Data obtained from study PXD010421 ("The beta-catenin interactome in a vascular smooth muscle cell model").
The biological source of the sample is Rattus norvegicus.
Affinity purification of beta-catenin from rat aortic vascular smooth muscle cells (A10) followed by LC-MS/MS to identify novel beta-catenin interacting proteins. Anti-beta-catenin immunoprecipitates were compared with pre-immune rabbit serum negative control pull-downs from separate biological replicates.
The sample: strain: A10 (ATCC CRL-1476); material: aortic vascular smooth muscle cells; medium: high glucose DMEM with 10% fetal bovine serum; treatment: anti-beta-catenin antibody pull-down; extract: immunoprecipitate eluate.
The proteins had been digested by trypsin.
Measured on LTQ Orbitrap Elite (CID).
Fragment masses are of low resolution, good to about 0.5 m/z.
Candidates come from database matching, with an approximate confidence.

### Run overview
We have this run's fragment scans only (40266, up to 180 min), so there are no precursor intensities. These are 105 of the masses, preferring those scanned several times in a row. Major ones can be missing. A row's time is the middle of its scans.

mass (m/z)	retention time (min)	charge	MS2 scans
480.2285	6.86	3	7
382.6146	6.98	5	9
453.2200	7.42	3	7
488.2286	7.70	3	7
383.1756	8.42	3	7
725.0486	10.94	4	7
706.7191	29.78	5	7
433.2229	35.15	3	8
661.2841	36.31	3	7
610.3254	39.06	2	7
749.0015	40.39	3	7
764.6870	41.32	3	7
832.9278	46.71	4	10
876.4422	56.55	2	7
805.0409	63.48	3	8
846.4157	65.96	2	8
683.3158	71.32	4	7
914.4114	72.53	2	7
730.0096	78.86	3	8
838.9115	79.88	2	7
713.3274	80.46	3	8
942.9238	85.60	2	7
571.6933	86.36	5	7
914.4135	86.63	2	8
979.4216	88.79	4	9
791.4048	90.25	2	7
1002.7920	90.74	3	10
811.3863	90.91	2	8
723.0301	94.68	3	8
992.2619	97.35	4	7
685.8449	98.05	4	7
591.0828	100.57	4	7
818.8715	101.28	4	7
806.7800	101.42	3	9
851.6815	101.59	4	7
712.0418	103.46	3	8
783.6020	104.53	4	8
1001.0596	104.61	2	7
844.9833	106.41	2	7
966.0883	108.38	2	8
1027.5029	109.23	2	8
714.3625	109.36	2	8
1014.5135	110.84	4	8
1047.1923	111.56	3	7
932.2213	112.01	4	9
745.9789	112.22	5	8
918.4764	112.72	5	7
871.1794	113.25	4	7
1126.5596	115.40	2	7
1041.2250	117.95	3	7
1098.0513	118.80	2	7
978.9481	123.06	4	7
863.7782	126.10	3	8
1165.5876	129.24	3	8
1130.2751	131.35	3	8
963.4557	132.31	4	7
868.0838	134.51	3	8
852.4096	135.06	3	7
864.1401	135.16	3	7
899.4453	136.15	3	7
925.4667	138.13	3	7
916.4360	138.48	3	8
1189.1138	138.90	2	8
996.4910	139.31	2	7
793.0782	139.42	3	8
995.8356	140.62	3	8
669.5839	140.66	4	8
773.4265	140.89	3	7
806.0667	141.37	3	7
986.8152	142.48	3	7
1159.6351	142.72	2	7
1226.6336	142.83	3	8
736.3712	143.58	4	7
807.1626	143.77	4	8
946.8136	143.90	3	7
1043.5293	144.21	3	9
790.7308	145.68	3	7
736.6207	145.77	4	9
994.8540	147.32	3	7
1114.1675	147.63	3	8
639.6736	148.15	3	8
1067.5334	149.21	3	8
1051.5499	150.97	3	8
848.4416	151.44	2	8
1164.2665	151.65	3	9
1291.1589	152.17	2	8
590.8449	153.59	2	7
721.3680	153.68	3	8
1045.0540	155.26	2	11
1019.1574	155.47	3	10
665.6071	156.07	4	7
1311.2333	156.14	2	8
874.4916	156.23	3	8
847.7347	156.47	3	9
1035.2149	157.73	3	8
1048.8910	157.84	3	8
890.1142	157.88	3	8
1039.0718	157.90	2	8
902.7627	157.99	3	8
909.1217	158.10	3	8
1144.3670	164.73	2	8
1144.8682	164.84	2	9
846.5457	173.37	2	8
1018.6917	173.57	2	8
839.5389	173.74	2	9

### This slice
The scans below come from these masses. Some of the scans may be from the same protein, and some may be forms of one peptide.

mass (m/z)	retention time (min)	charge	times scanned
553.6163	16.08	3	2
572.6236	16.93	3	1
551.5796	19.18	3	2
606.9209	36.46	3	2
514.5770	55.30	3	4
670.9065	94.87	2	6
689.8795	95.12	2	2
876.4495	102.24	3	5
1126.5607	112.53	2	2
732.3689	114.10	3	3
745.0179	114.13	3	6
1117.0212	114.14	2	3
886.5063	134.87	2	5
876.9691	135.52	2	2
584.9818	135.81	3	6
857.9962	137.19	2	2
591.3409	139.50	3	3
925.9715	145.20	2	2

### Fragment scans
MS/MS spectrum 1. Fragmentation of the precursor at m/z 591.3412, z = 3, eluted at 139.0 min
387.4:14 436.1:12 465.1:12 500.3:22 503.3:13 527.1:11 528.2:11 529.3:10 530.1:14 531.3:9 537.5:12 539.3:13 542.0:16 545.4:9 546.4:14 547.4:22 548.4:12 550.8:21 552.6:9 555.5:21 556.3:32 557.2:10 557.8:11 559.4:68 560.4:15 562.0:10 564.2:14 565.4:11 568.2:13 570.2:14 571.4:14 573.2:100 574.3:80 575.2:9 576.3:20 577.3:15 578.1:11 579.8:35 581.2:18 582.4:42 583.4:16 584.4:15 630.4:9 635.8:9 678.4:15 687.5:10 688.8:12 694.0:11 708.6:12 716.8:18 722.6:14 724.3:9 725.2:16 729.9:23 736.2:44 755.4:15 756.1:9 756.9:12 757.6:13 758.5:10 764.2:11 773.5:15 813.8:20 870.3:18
Likeliest peptide: not identified

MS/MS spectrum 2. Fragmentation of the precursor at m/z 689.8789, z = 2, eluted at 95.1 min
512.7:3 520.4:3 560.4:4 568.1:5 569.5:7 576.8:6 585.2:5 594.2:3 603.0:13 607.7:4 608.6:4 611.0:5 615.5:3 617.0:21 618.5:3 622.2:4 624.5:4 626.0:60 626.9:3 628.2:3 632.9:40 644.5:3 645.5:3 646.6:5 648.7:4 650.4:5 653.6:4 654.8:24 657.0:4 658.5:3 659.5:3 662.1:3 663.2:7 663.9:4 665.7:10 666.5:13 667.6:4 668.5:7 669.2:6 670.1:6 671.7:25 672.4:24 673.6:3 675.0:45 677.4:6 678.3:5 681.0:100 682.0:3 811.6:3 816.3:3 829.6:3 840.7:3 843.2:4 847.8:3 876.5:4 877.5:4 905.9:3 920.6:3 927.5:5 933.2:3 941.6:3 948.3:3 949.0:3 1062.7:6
Likeliest peptide: IILDLISESPIK and a calcium ion in place of two protons (+37.947 Da), position not fixed by the fragments, 0.85 or none of these, 0.15
Protein: Heterogeneous nuclear ribonucleoprotein K (Hnrnpk, P61980)
Fragment matches: {"y5": 611.0, "y11++": 632.9, "b5": 568.1, "b6-H2O": 663.2, "precursor-H2O++": 681.0}

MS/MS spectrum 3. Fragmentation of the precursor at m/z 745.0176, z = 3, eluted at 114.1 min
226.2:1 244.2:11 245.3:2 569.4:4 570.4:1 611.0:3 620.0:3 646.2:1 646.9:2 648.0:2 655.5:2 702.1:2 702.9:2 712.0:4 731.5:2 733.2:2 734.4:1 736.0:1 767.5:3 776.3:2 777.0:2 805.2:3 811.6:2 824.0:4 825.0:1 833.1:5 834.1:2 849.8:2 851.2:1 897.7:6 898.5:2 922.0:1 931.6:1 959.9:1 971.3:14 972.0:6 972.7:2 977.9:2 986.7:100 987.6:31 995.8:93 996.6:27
Likeliest peptide: EYFGQFGEIEAIELPIDPK + a calcium ion in place of two protons (+37.947 Da) (site open), 0.90
Protein: Heterogeneous nuclear ribonucleoprotein A/B (Hnrnpab, A6HE59)
Fragment matches: {"y2": 244.2, "y5": 569.4, "y7": 811.6, "y13++": 731.5, "y14++": 805.2, "y16++": 897.7, "y17++": 971.3, "b11++": 655.5, "b12++": 712.0, "b14++": 833.1, "b13-H2O++": 767.5, "b14-H2O++": 824.0, "b17-H2O++": 986.7, "y9 or b17++": 995.8, "y5 iso1": 570.4}

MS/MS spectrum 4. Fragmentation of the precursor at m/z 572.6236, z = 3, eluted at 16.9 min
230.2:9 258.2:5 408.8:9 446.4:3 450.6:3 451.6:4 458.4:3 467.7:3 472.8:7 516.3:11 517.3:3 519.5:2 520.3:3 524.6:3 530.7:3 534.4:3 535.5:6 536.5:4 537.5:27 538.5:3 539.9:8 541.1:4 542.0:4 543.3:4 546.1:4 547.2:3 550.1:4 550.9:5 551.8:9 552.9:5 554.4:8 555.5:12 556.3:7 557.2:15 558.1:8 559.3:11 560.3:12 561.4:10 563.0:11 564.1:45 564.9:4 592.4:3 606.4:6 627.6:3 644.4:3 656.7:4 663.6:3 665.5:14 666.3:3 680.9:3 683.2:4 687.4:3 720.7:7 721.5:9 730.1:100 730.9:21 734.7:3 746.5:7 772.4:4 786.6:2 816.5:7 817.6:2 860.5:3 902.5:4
Likeliest peptide: [+57.0215]-SIEEQQKPLTDSQR, 0.85 or none of these, 0.15
Protein: Protein argonaute-2 (Ago2, Q9QZ81)
Fragment matches: {"y7": 816.5, "y7++": 408.8, "y8++": 472.8, "y11++": 665.5, "y12++": 730.1, "y13++": 786.6, "b2": 258.2, "b4": 516.3, "b5": 644.4, "b6": 772.4, "a2": 230.2, "b4 iso1": 517.3, "y7 iso1": 817.6}

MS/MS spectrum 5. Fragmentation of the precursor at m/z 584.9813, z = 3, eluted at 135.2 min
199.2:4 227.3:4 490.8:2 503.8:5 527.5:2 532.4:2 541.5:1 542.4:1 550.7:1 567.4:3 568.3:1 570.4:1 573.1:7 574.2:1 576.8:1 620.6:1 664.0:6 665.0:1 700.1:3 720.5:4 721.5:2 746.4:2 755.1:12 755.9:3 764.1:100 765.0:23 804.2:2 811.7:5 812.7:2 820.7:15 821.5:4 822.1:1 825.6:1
Likeliest peptide: no peptide assigned

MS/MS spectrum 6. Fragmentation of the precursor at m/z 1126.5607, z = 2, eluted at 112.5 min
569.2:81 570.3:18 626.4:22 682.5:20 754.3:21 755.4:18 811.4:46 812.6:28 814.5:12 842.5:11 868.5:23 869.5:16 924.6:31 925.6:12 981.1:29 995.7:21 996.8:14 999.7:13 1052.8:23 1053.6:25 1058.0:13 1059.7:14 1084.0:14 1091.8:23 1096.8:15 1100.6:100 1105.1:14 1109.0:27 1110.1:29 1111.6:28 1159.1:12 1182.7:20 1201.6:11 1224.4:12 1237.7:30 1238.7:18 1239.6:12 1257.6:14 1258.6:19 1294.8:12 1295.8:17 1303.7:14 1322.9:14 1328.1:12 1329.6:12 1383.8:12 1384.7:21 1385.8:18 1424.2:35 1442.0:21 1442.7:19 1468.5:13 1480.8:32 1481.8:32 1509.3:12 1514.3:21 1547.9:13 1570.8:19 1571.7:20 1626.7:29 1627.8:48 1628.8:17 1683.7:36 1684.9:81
Relative to scan 3, this peptide measures about 19.08 Da heavier. Recurring here: that scan's y5 and y7. Moved by the same mass, divided by the ion's charge: scan 3's y14++ to 814.5.
Likeliest peptide: EYFGQFGE[+57.0215]IEAIELPIDPK, 0.55 or EYFGQFGEIE[+57.0215]AIELPIDPK, 0.10 or none of these, 0.35
Localization is not certain.
Protein: Heterogeneous nuclear ribonucleoprotein A/B (Hnrnpab, A6HE59), if the peptide is right
Fragment matches (first sequence): {"y5": 569.2, "y6": 682.5, "y7": 811.4, "y8": 924.6, "y9": 995.7, "y11": 1237.7, "y12": 1424.2, "y13": 1480.8, "y14": 1627.8, "y14++": 814.5, "b10": 1257.6, "b13": 1570.8, "b14": 1683.7, "b6-H2O": 754.3, "y5 iso1": 570.3, "y8 iso1": 925.6, "y9 iso1": 996.8, "y11 iso1": 1238.7, "y13 iso1": 1481.8, "b13 iso1": 1571.7, "y14 iso1": 1628.8}

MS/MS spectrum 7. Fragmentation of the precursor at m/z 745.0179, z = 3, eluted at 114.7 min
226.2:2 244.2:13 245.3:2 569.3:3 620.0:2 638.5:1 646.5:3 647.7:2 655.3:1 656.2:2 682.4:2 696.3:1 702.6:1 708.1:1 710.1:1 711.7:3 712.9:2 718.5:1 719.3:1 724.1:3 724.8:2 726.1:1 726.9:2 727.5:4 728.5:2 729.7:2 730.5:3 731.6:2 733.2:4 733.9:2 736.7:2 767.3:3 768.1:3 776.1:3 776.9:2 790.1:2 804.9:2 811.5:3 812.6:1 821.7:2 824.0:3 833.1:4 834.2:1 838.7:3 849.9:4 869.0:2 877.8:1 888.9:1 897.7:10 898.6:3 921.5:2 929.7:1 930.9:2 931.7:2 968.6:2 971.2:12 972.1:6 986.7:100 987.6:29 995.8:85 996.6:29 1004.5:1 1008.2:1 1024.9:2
The same precursor as scan 3. A modification may sit on another residue here, which would move the fragments between the two sites. The peaks in common include that scan's b14++, y2, y5, y7, y16++ and y17++.
Likeliest peptide: EYFGQFGEIEAIELPIDPK with a calcium ion in place of two protons (+37.947 Da); the site is not settled, 0.90
Protein: Heterogeneous nuclear ribonucleoprotein A/B (Hnrnpab, A6HE59)
Fragment matches: {"y2": 244.2, "y5": 569.3, "y6": 682.4, "y7": 811.5, "y15++": 869.0, "y16++": 897.7, "y17++": 971.2, "b14++": 833.1, "b11-H2O++": 646.5, "b14-H2O++": 824.0, "b17-H2O++": 986.7, "b17++ or y9": 995.8, "y7 iso1": 812.6}

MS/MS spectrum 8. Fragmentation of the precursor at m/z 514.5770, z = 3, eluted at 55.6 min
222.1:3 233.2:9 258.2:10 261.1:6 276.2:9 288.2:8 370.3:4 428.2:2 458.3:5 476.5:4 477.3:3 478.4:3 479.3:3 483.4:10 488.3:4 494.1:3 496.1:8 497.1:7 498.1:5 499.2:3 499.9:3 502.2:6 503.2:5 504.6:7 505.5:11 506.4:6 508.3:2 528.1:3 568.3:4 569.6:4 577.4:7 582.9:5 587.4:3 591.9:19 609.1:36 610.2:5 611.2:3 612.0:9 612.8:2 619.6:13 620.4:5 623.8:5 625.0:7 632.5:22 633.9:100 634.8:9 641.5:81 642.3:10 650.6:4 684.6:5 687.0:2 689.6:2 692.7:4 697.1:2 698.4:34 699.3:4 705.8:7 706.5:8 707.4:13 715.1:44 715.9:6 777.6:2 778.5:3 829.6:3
Likeliest peptide: IFVGGLNPEATEEK plus a calcium ion in place of two protons (+37.947 Da), site not determined, 0.90
Protein: Heterogeneous nuclear ribonucleoprotein A/B (Hnrnpab, A6HE59)
Fragment matches: {"y2": 276.2, "y5": 577.4, "y11++": 591.9, "y12++": 641.5, "y13++": 715.1, "b2": 261.1, "b6": 587.4, "b9++": 483.4, "b12++": 633.9, "b13++": 698.4, "y2-H2O": 258.2, "y12-H2O++": 632.5, "a2": 233.2}

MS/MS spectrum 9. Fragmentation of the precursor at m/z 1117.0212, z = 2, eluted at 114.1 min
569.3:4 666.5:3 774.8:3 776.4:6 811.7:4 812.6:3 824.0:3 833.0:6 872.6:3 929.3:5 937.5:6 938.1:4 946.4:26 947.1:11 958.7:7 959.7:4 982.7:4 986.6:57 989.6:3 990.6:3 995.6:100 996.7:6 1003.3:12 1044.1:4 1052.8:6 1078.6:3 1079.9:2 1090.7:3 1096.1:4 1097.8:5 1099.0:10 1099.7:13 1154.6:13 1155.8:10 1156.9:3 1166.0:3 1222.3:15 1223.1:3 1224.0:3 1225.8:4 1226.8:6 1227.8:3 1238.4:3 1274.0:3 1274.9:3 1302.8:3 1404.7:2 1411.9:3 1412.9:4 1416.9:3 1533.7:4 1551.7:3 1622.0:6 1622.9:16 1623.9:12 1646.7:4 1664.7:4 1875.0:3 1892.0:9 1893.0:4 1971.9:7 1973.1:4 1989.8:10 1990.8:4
Likeliest peptide: unassigned

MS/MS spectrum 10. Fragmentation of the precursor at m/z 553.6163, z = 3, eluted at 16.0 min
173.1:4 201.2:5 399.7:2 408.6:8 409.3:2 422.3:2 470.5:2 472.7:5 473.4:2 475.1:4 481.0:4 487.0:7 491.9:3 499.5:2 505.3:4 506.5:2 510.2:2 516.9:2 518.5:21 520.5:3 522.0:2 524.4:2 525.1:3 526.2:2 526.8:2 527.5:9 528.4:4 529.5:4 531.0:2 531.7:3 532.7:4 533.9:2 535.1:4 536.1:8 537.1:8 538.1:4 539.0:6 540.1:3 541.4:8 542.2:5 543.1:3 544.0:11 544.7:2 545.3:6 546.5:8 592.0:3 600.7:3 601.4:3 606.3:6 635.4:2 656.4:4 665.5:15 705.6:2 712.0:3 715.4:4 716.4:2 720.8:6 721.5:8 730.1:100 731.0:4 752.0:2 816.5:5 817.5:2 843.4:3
Relative to scan 4, the neutral mass is about 57.02 Da lighter. Shared peaks include scan 4's y7, y11++ and y12++. Shifted by that mass: that scan's b2 to 201.2, b6 to 715.4.
Likeliest peptide: SIEEQQKPLTDSQR, 0.99
Protein: Protein argonaute-2 (Ago2, Q9QZ81)
Fragment matches: {"y4": 505.3, "y5": 606.3, "y7": 816.5, "y9++": 537.1, "y11++": 665.5, "y12++": 730.1, "b2": 201.2, "b6": 715.4, "b7": 843.4, "b9++": 527.5, "b9-H2O++": 518.5, "a2": 173.1, "y7 iso1": 817.5}

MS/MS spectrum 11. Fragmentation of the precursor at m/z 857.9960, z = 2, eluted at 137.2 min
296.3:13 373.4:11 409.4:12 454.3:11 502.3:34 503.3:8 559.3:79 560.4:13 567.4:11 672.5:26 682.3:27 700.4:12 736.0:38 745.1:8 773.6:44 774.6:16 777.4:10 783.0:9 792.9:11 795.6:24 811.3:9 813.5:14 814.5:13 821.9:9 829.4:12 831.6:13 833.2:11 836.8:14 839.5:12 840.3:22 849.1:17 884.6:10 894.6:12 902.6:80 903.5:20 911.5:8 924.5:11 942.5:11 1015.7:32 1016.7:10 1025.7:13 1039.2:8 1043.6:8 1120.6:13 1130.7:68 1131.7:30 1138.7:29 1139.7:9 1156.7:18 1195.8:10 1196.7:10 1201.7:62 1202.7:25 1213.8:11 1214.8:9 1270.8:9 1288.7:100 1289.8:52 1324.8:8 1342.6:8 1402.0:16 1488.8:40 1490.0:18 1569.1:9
Likeliest peptide: ILSISADIETIGEILK, 0.99
Protein: Heterogeneous nuclear ribonucleoprotein K (Hnrnpk, P61980)
Fragment matches: {"y3": 373.4, "y4": 502.3, "y5": 559.3, "y6": 672.5, "y7": 773.6, "y8": 902.6, "y9": 1015.7, "y10": 1130.7, "y11": 1201.7, "y12": 1288.7, "y13": 1402.0, "y14": 1488.8, "y14++": 745.1, "b7": 700.4, "b8": 813.5, "b9": 942.5, "b10": 1043.6, "b11": 1156.7, "b12": 1213.8, "b13": 1342.6, "y8-H2O": 884.6, "y12-H2O": 1270.8, "y14-H2O++": 736.0, "b3-H2O": 296.3, "b4-H2O": 409.4, "b6-H2O": 567.4, "b8-H2O": 795.6, "b9-H2O": 924.5, "b10-H2O": 1025.7, "b11-H2O": 1138.7, "b12-H2O": 1195.8, "b13-H2O": 1324.8, "precursor-H2O++": 849.1, "y4 iso1": 503.3, "y5 iso1": 560.4, "y7 iso1": 774.6, "y8 iso1": 903.5, "y9 iso1": 1016.7, "y10 iso1": 1131.7, "b11-H2O iso1": 1139.7, "y11 iso1": 1202.7, "b12 iso1": 1214.8, "y12 iso1": 1289.8, "y14 iso1": 1490.0}

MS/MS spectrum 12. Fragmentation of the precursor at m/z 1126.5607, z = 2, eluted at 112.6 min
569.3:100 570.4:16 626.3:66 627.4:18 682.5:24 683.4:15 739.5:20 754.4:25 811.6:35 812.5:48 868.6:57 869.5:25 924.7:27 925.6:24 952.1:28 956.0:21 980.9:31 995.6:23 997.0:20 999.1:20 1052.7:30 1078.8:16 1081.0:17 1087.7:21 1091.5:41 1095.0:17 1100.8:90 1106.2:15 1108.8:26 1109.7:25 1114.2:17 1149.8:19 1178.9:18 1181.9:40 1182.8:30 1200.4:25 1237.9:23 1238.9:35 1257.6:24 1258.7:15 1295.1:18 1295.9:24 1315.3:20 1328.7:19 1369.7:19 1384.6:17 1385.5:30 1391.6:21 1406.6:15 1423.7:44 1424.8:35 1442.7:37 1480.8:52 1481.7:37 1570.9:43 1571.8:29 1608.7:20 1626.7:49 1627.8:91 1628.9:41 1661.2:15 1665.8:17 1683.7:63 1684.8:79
Likeliest peptide: EYFGQFGEIE[+57.0215]AIELPIDPK, 0.35 or EYFGQFGEIEAIE[+57.0215]LPIDPK, 0.25 or EYFGQFGE[+57.0215]IEAIELPIDPK, 0.10 or none of these, 0.30
Localization is not certain.
Protein: Heterogeneous nuclear ribonucleoprotein A/B (Hnrnpab, A6HE59), if the peptide is right
Fragment matches (first sequence): {"y5": 569.3, "y6": 682.5, "y7": 811.6, "y8": 924.7, "y9": 995.6, "y10": 1181.9, "y12": 1423.7, "y13": 1480.8, "y14": 1627.8, "y17++": 980.9, "b10": 1257.6, "b11": 1328.7, "b13": 1570.9, "b14": 1683.7, "b6-H2O": 754.4, "b7-NH3": 812.5, "b14-H2O": 1665.8, "y5 iso1": 570.4, "y10 iso1": 1182.8, "b10 iso1": 1258.7, "y12 iso1": 1424.8, "y13 iso1": 1481.7, "b13 iso1": 1571.8, "y14 iso1": 1628.9, "b14 iso1": 1684.8}

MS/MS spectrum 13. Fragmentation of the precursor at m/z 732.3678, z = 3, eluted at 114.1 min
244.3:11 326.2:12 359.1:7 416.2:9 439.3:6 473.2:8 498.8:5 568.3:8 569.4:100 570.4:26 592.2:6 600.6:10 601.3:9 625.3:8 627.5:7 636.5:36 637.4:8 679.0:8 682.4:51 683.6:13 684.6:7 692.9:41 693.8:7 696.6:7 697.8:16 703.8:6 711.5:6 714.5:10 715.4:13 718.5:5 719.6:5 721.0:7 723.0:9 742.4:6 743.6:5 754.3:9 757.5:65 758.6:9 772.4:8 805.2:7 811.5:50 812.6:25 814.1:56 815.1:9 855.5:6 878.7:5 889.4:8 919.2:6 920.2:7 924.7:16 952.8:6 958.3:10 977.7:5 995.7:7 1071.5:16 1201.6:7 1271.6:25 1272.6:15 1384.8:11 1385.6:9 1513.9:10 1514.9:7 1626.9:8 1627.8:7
Relative to scan 3, the neutral mass is about 37.95 Da lighter. The peaks in common include that scan's y2, y5 and y7. Moved by the same mass, divided by the ion's charge: scan 3's b11++ to 636.5, b12++ to 692.9, b14++ to 814.1, y16++ to 878.7.
Likeliest peptide: EYFGQFGEIEAIELPIDPK, 0.99
Protein: Heterogeneous nuclear ribonucleoprotein A/B (Hnrnpab, A6HE59)
Fragment matches: {"y2": 244.3, "y5": 569.4, "y6": 682.4, "y7": 811.5, "y8": 924.7, "y9": 995.7, "y16++": 878.7, "b5": 625.3, "b6": 772.4, "b8": 958.3, "b9": 1071.5, "b10++": 600.6, "b11": 1271.6, "b11++": 636.5, "b12": 1384.8, "b12++": 692.9, "b13": 1513.9, "b13++": 757.5, "b14": 1626.9, "b14++": 814.1, "b16++": 919.2, "y9-H2O": 977.7, "b11-H2O++": 627.5, "b14-H2O++": 805.2, "y5 iso1": 570.4, "y6 iso1": 683.6, "y7 iso1": 812.6, "b11 iso1": 1272.6, "b12 iso1": 1385.6, "b13 iso1": 1514.9, "b14 iso1": 1627.8}

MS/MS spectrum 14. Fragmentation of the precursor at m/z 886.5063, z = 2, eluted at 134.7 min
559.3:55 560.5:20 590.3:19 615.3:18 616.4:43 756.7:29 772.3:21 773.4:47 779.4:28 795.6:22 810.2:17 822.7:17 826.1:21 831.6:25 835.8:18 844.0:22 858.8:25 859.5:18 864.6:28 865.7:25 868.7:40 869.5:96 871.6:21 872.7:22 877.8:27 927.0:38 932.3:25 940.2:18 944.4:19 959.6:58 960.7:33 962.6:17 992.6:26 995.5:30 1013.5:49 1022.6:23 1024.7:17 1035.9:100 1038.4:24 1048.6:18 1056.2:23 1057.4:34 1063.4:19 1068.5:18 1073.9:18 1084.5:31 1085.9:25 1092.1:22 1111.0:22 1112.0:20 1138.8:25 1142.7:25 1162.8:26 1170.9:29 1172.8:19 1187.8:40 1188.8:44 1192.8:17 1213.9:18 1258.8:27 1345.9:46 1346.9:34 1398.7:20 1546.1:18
Likeliest peptide: ILSISADIE[+57.0215]TIGEILK, 0.20 or ILSISADIETIGE[+57.0215]ILK, 0.15 or none of these, 0.65
Localization is not certain.
Protein: Heterogeneous nuclear ribonucleoprotein K (Hnrnpk, P61980), if the peptide is right
Fragment matches (first sequence): {"y5": 559.3, "y8": 959.6, "y10": 1187.8, "y11": 1258.8, "y12": 1345.9, "y14": 1546.1, "b11": 1213.9, "b8-H2O": 795.6, "y7 or y14++": 773.4, "precursor-H2O++": 877.8, "y5 iso1": 560.5, "y8 iso1": 960.7, "y12 iso1": 1346.9}

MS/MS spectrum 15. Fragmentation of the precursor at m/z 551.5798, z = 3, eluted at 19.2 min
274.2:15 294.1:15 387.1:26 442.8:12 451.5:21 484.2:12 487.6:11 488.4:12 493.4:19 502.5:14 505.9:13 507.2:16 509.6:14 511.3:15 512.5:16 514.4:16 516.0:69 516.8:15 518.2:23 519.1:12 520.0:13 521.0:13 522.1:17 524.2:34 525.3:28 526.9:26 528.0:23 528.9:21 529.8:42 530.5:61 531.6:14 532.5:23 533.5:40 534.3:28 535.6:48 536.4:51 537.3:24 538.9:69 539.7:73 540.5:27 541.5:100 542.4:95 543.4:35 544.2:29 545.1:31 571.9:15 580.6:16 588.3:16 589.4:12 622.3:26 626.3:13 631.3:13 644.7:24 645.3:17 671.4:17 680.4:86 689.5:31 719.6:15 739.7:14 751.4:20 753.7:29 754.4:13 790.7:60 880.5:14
Likeliest peptide: [+57.0215]-RPAEDM[+15.9949]EEEQAFK, 0.65 or none of these, 0.35
Protein: Heterogeneous nuclear ribonucleoprotein K (Hnrnpk, P61980), if the peptide is right
Fragment matches: {"y2": 294.1, "y4": 493.4, "y5": 622.3, "y6": 751.4, "y7": 880.5, "y8++": 514.4, "b4": 511.3, "b5": 626.3, "b6++": 387.1, "b8++": 516.0, "b11++": 680.4, "y9++ or b9-H2O++": 571.9}

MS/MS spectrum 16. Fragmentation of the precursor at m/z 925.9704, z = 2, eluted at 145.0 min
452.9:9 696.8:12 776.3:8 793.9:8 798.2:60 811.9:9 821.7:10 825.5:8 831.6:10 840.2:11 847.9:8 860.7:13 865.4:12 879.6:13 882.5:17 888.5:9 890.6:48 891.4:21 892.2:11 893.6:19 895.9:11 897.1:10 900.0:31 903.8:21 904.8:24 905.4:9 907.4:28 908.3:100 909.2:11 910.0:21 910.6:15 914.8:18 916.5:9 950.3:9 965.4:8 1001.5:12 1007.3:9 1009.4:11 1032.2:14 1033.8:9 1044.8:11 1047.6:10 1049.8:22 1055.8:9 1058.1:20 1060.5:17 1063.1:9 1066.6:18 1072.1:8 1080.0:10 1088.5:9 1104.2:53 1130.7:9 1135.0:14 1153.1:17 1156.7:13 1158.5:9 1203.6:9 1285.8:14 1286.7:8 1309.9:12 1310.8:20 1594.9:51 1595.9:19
Likeliest peptide: [+57.0215]-AQPVIEFVC[+57.0215]EVLDFK, 0.35 or none of these, 0.65
Protein: Protein argonaute-2 (Ago2, Q9QZ81), if the peptide is right
Fragment matches: {"y7": 910.6, "y8": 1009.4, "y9": 1156.7, "y10": 1285.8, "y13": 1594.9, "y13++": 798.2, "b7-NH3": 825.5, "y10 iso1": 1286.7, "y13 iso1": 1595.9}

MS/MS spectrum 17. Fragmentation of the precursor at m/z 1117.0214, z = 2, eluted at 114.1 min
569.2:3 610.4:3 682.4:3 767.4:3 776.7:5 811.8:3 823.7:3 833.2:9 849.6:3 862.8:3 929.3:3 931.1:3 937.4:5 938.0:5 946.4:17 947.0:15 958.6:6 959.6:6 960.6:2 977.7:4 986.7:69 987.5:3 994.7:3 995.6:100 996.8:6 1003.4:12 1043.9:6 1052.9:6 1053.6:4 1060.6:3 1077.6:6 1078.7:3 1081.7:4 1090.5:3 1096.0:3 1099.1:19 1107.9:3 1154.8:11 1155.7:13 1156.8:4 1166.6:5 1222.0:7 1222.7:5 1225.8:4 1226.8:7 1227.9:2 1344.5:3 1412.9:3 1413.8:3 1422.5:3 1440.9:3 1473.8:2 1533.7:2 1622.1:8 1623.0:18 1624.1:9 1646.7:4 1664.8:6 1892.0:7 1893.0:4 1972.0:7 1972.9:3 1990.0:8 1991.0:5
Likeliest peptide: EYFGQFGEIEAIELPIDPK and a calcium ion in place of two protons (+37.947 Da), position not fixed by the fragments, 0.40 or none of these, 0.60
Protein: Heterogeneous nuclear ribonucleoprotein A/B (Hnrnpab, A6HE59), if the peptide is right
Fragment matches: {"y5": 569.2, "y6": 682.4, "y9": 995.6, "b8": 958.6, "b12": 1422.5, "b14": 1664.8, "b17": 1990.0, "y9-H2O": 977.7, "b9-H2O": 1053.6, "b13-H2O": 1533.7, "b14-H2O": 1646.7, "b17-H2O": 1972.0, "y9 iso1": 996.8, "b17 iso1": 1991.0}

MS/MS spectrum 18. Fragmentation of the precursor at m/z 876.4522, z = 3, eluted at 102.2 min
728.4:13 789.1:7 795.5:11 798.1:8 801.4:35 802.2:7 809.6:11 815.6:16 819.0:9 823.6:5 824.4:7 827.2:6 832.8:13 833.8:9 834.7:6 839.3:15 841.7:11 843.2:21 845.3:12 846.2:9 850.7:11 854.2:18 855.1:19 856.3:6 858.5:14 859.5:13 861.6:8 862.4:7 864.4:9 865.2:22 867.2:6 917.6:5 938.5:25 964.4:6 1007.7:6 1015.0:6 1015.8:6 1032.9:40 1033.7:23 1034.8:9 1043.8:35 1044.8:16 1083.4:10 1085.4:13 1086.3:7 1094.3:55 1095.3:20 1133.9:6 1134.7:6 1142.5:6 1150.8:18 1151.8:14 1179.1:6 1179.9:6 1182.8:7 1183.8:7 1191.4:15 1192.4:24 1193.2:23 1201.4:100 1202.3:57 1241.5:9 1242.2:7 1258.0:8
Likeliest peptide: IITITGTQDQIQNAQYLLQNSVK and a potassium ion in place of a proton (+37.956 Da), position not fixed by the fragments, 0.30 or none of these, 0.70
Protein: Heterogeneous nuclear ribonucleoprotein K (Hnrnpk, P61980), if the peptide is right
Fragment matches: {"y7": 801.4, "y17++": 1015.0, "y18++": 1043.8, "y19++": 1094.3, "y20++": 1150.8, "y21++": 1201.4, "b22++": 1241.5}

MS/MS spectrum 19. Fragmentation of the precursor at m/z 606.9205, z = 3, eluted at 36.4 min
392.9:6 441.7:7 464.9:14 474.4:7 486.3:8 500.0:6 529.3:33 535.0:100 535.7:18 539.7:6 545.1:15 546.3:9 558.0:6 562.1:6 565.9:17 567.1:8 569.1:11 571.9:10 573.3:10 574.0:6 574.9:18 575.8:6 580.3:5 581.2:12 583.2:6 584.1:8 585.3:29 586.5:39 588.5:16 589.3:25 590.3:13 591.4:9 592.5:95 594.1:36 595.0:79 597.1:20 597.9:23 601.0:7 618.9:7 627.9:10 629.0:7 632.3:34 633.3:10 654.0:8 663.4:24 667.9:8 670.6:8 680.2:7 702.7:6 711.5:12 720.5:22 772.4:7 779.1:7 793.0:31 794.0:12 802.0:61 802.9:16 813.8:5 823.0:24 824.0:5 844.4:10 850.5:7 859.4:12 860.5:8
Likeliest peptide: TDYNASVSVPDSSGPER with a calcium ion in place of two protons (+37.947 Da); the site is not settled, 0.90
Protein: Heterogeneous nuclear ribonucleoprotein K (Hnrnpk, P61980)
Fragment matches: {"y5": 583.2, "y8++": 441.7, "y10++": 535.0, "y12++": 627.9, "y13++": 663.4, "y14++": 720.5, "y15++": 802.0, "y16++": 859.4, "b16++": 823.0}

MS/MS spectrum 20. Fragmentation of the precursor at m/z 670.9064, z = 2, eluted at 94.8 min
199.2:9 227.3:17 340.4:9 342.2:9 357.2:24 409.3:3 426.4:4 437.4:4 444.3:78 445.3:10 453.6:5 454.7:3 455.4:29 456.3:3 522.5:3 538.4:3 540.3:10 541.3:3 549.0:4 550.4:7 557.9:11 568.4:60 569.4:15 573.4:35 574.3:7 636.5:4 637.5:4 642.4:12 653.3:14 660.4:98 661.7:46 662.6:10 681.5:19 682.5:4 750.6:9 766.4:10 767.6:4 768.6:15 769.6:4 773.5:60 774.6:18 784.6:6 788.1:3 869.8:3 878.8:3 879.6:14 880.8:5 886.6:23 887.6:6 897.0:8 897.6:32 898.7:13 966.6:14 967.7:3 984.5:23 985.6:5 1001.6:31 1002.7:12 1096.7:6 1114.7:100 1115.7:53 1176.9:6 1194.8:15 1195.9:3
Likeliest peptide: IILDLISESPIK, 0.99
Protein: Heterogeneous nuclear ribonucleoprotein K (Hnrnpk, P61980)
Fragment matches: {"y3": 357.2, "y4": 444.3, "y5": 573.4, "y6": 660.4, "y7": 773.5, "y8": 886.6, "y9": 1001.6, "y10": 1114.7, "y10++": 557.9, "b2": 227.3, "b3": 340.4, "b4": 455.4, "b5": 568.4, "b6": 681.5, "b7": 768.6, "b8": 897.6, "b11": 1194.8, "y4-H2O": 426.4, "y6-H2O": 642.4, "y10-H2O": 1096.7, "b4-H2O": 437.4, "b5-H2O": 550.4, "b8-H2O": 879.6, "b9-H2O": 966.6, "b11-H2O": 1176.9, "a2": 199.2, "a5": 540.3, "b9 or y9-NH3": 984.5, "precursor-H2O++": 661.7, "y4 iso1": 445.3, "b4 iso1": 456.3, "b5 iso1": 569.4, "y5 iso1": 574.3, "b6 iso1": 682.5, "b7 iso1": 769.6, "y7 iso1": 774.6, "b8-H2O iso1": 880.8, "y8 iso1": 887.6, "b8 iso1": 898.7, "b9-H2O iso1": 967.7, "y9 iso1": 1002.7, "y10 iso1": 1115.7, "b11 iso1": 1195.9}

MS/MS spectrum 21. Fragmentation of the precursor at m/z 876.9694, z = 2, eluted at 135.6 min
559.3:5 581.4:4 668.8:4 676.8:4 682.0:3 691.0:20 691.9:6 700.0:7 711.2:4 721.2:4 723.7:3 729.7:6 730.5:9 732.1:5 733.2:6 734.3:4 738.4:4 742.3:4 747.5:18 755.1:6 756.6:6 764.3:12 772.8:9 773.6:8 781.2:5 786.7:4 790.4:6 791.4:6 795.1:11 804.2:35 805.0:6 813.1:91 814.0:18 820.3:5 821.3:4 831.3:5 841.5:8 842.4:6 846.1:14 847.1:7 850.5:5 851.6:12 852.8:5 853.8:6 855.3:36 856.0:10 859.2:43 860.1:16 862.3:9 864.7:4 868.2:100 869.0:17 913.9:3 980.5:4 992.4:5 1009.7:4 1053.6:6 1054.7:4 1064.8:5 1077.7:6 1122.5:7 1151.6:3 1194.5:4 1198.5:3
Likeliest peptide: not identified

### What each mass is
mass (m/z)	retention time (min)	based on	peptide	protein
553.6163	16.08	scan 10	SIEEQQKPLTDSQR	Ago2
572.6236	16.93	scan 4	[+57.0215]-SIEEQQKPLTDSQR	Ago2
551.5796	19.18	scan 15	[+57.0215]-RPAEDM[+15.9949]EEEQAFK (uncertain)	Hnrnpk, if the peptide is right
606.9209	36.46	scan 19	TDYNASVSVPDSSGPER with a calcium ion in place of two protons (+37.947 Da) (unlocalised)	Hnrnpk
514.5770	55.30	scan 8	IFVGGLNPEATEEK plus a calcium ion in place of two protons (+37.947 Da), site not determined	Hnrnpab
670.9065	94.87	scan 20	IILDLISESPIK	Hnrnpk
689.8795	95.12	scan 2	IILDLISESPIK with a calcium ion in place of two protons (+37.947 Da); the site is not settled	Hnrnpk
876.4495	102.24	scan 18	IITITGTQDQIQNAQYLLQNSVK with a potassium ion in place of a proton (+37.956 Da) (unlocalised) (only a guess)	Hnrnpk, if the peptide is right
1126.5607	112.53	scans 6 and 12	EYFGQFGE[+57.0215]IEAIELPIDPK (uncertain)	Hnrnpab, if the peptide is right
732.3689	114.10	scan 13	EYFGQFGEIEAIELPIDPK	Hnrnpab
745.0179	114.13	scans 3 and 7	EYFGQFGEIEAIELPIDPK, carrying a calcium ion in place of two protons (+37.947 Da) at an undetermined site	Hnrnpab
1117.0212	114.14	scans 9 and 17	EYFGQFGEIEAIELPIDPK and a calcium ion in place of two protons (+37.947 Da), position not fixed by the fragments (only a guess)	Hnrnpab, if the peptide is right
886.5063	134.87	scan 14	ILSISADIE[+57.0215]TIGEILK (only a guess)	Hnrnpk, if the peptide is right
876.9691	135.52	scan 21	unknown	-
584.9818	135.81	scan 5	unknown	-
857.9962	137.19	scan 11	ILSISADIETIGEILK	Hnrnpk
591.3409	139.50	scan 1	unknown	-
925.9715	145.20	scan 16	[+57.0215]-AQPVIEFVC[+57.0215]EVLDFK (only a guess)	Ago2, if the peptide is right

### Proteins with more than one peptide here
- Scans 2, 11, 19 and 20: 3 peptides of Heterogeneous nuclear ribonucleoprotein K (Hnrnpk, P61980). These scans cover residues 70-102 and 208-219 of its 463 residues. Scans 14, 15 and 18 may belong here too.
- Scans 3, 7, 8 and 13: 2 peptides of Heterogeneous nuclear ribonucleoprotein A/B (Hnrnpab, A6HE59). These scans cover residues 161-174 and 177-195 of its 332 residues. Scans 6, 12 and 17 may belong here too.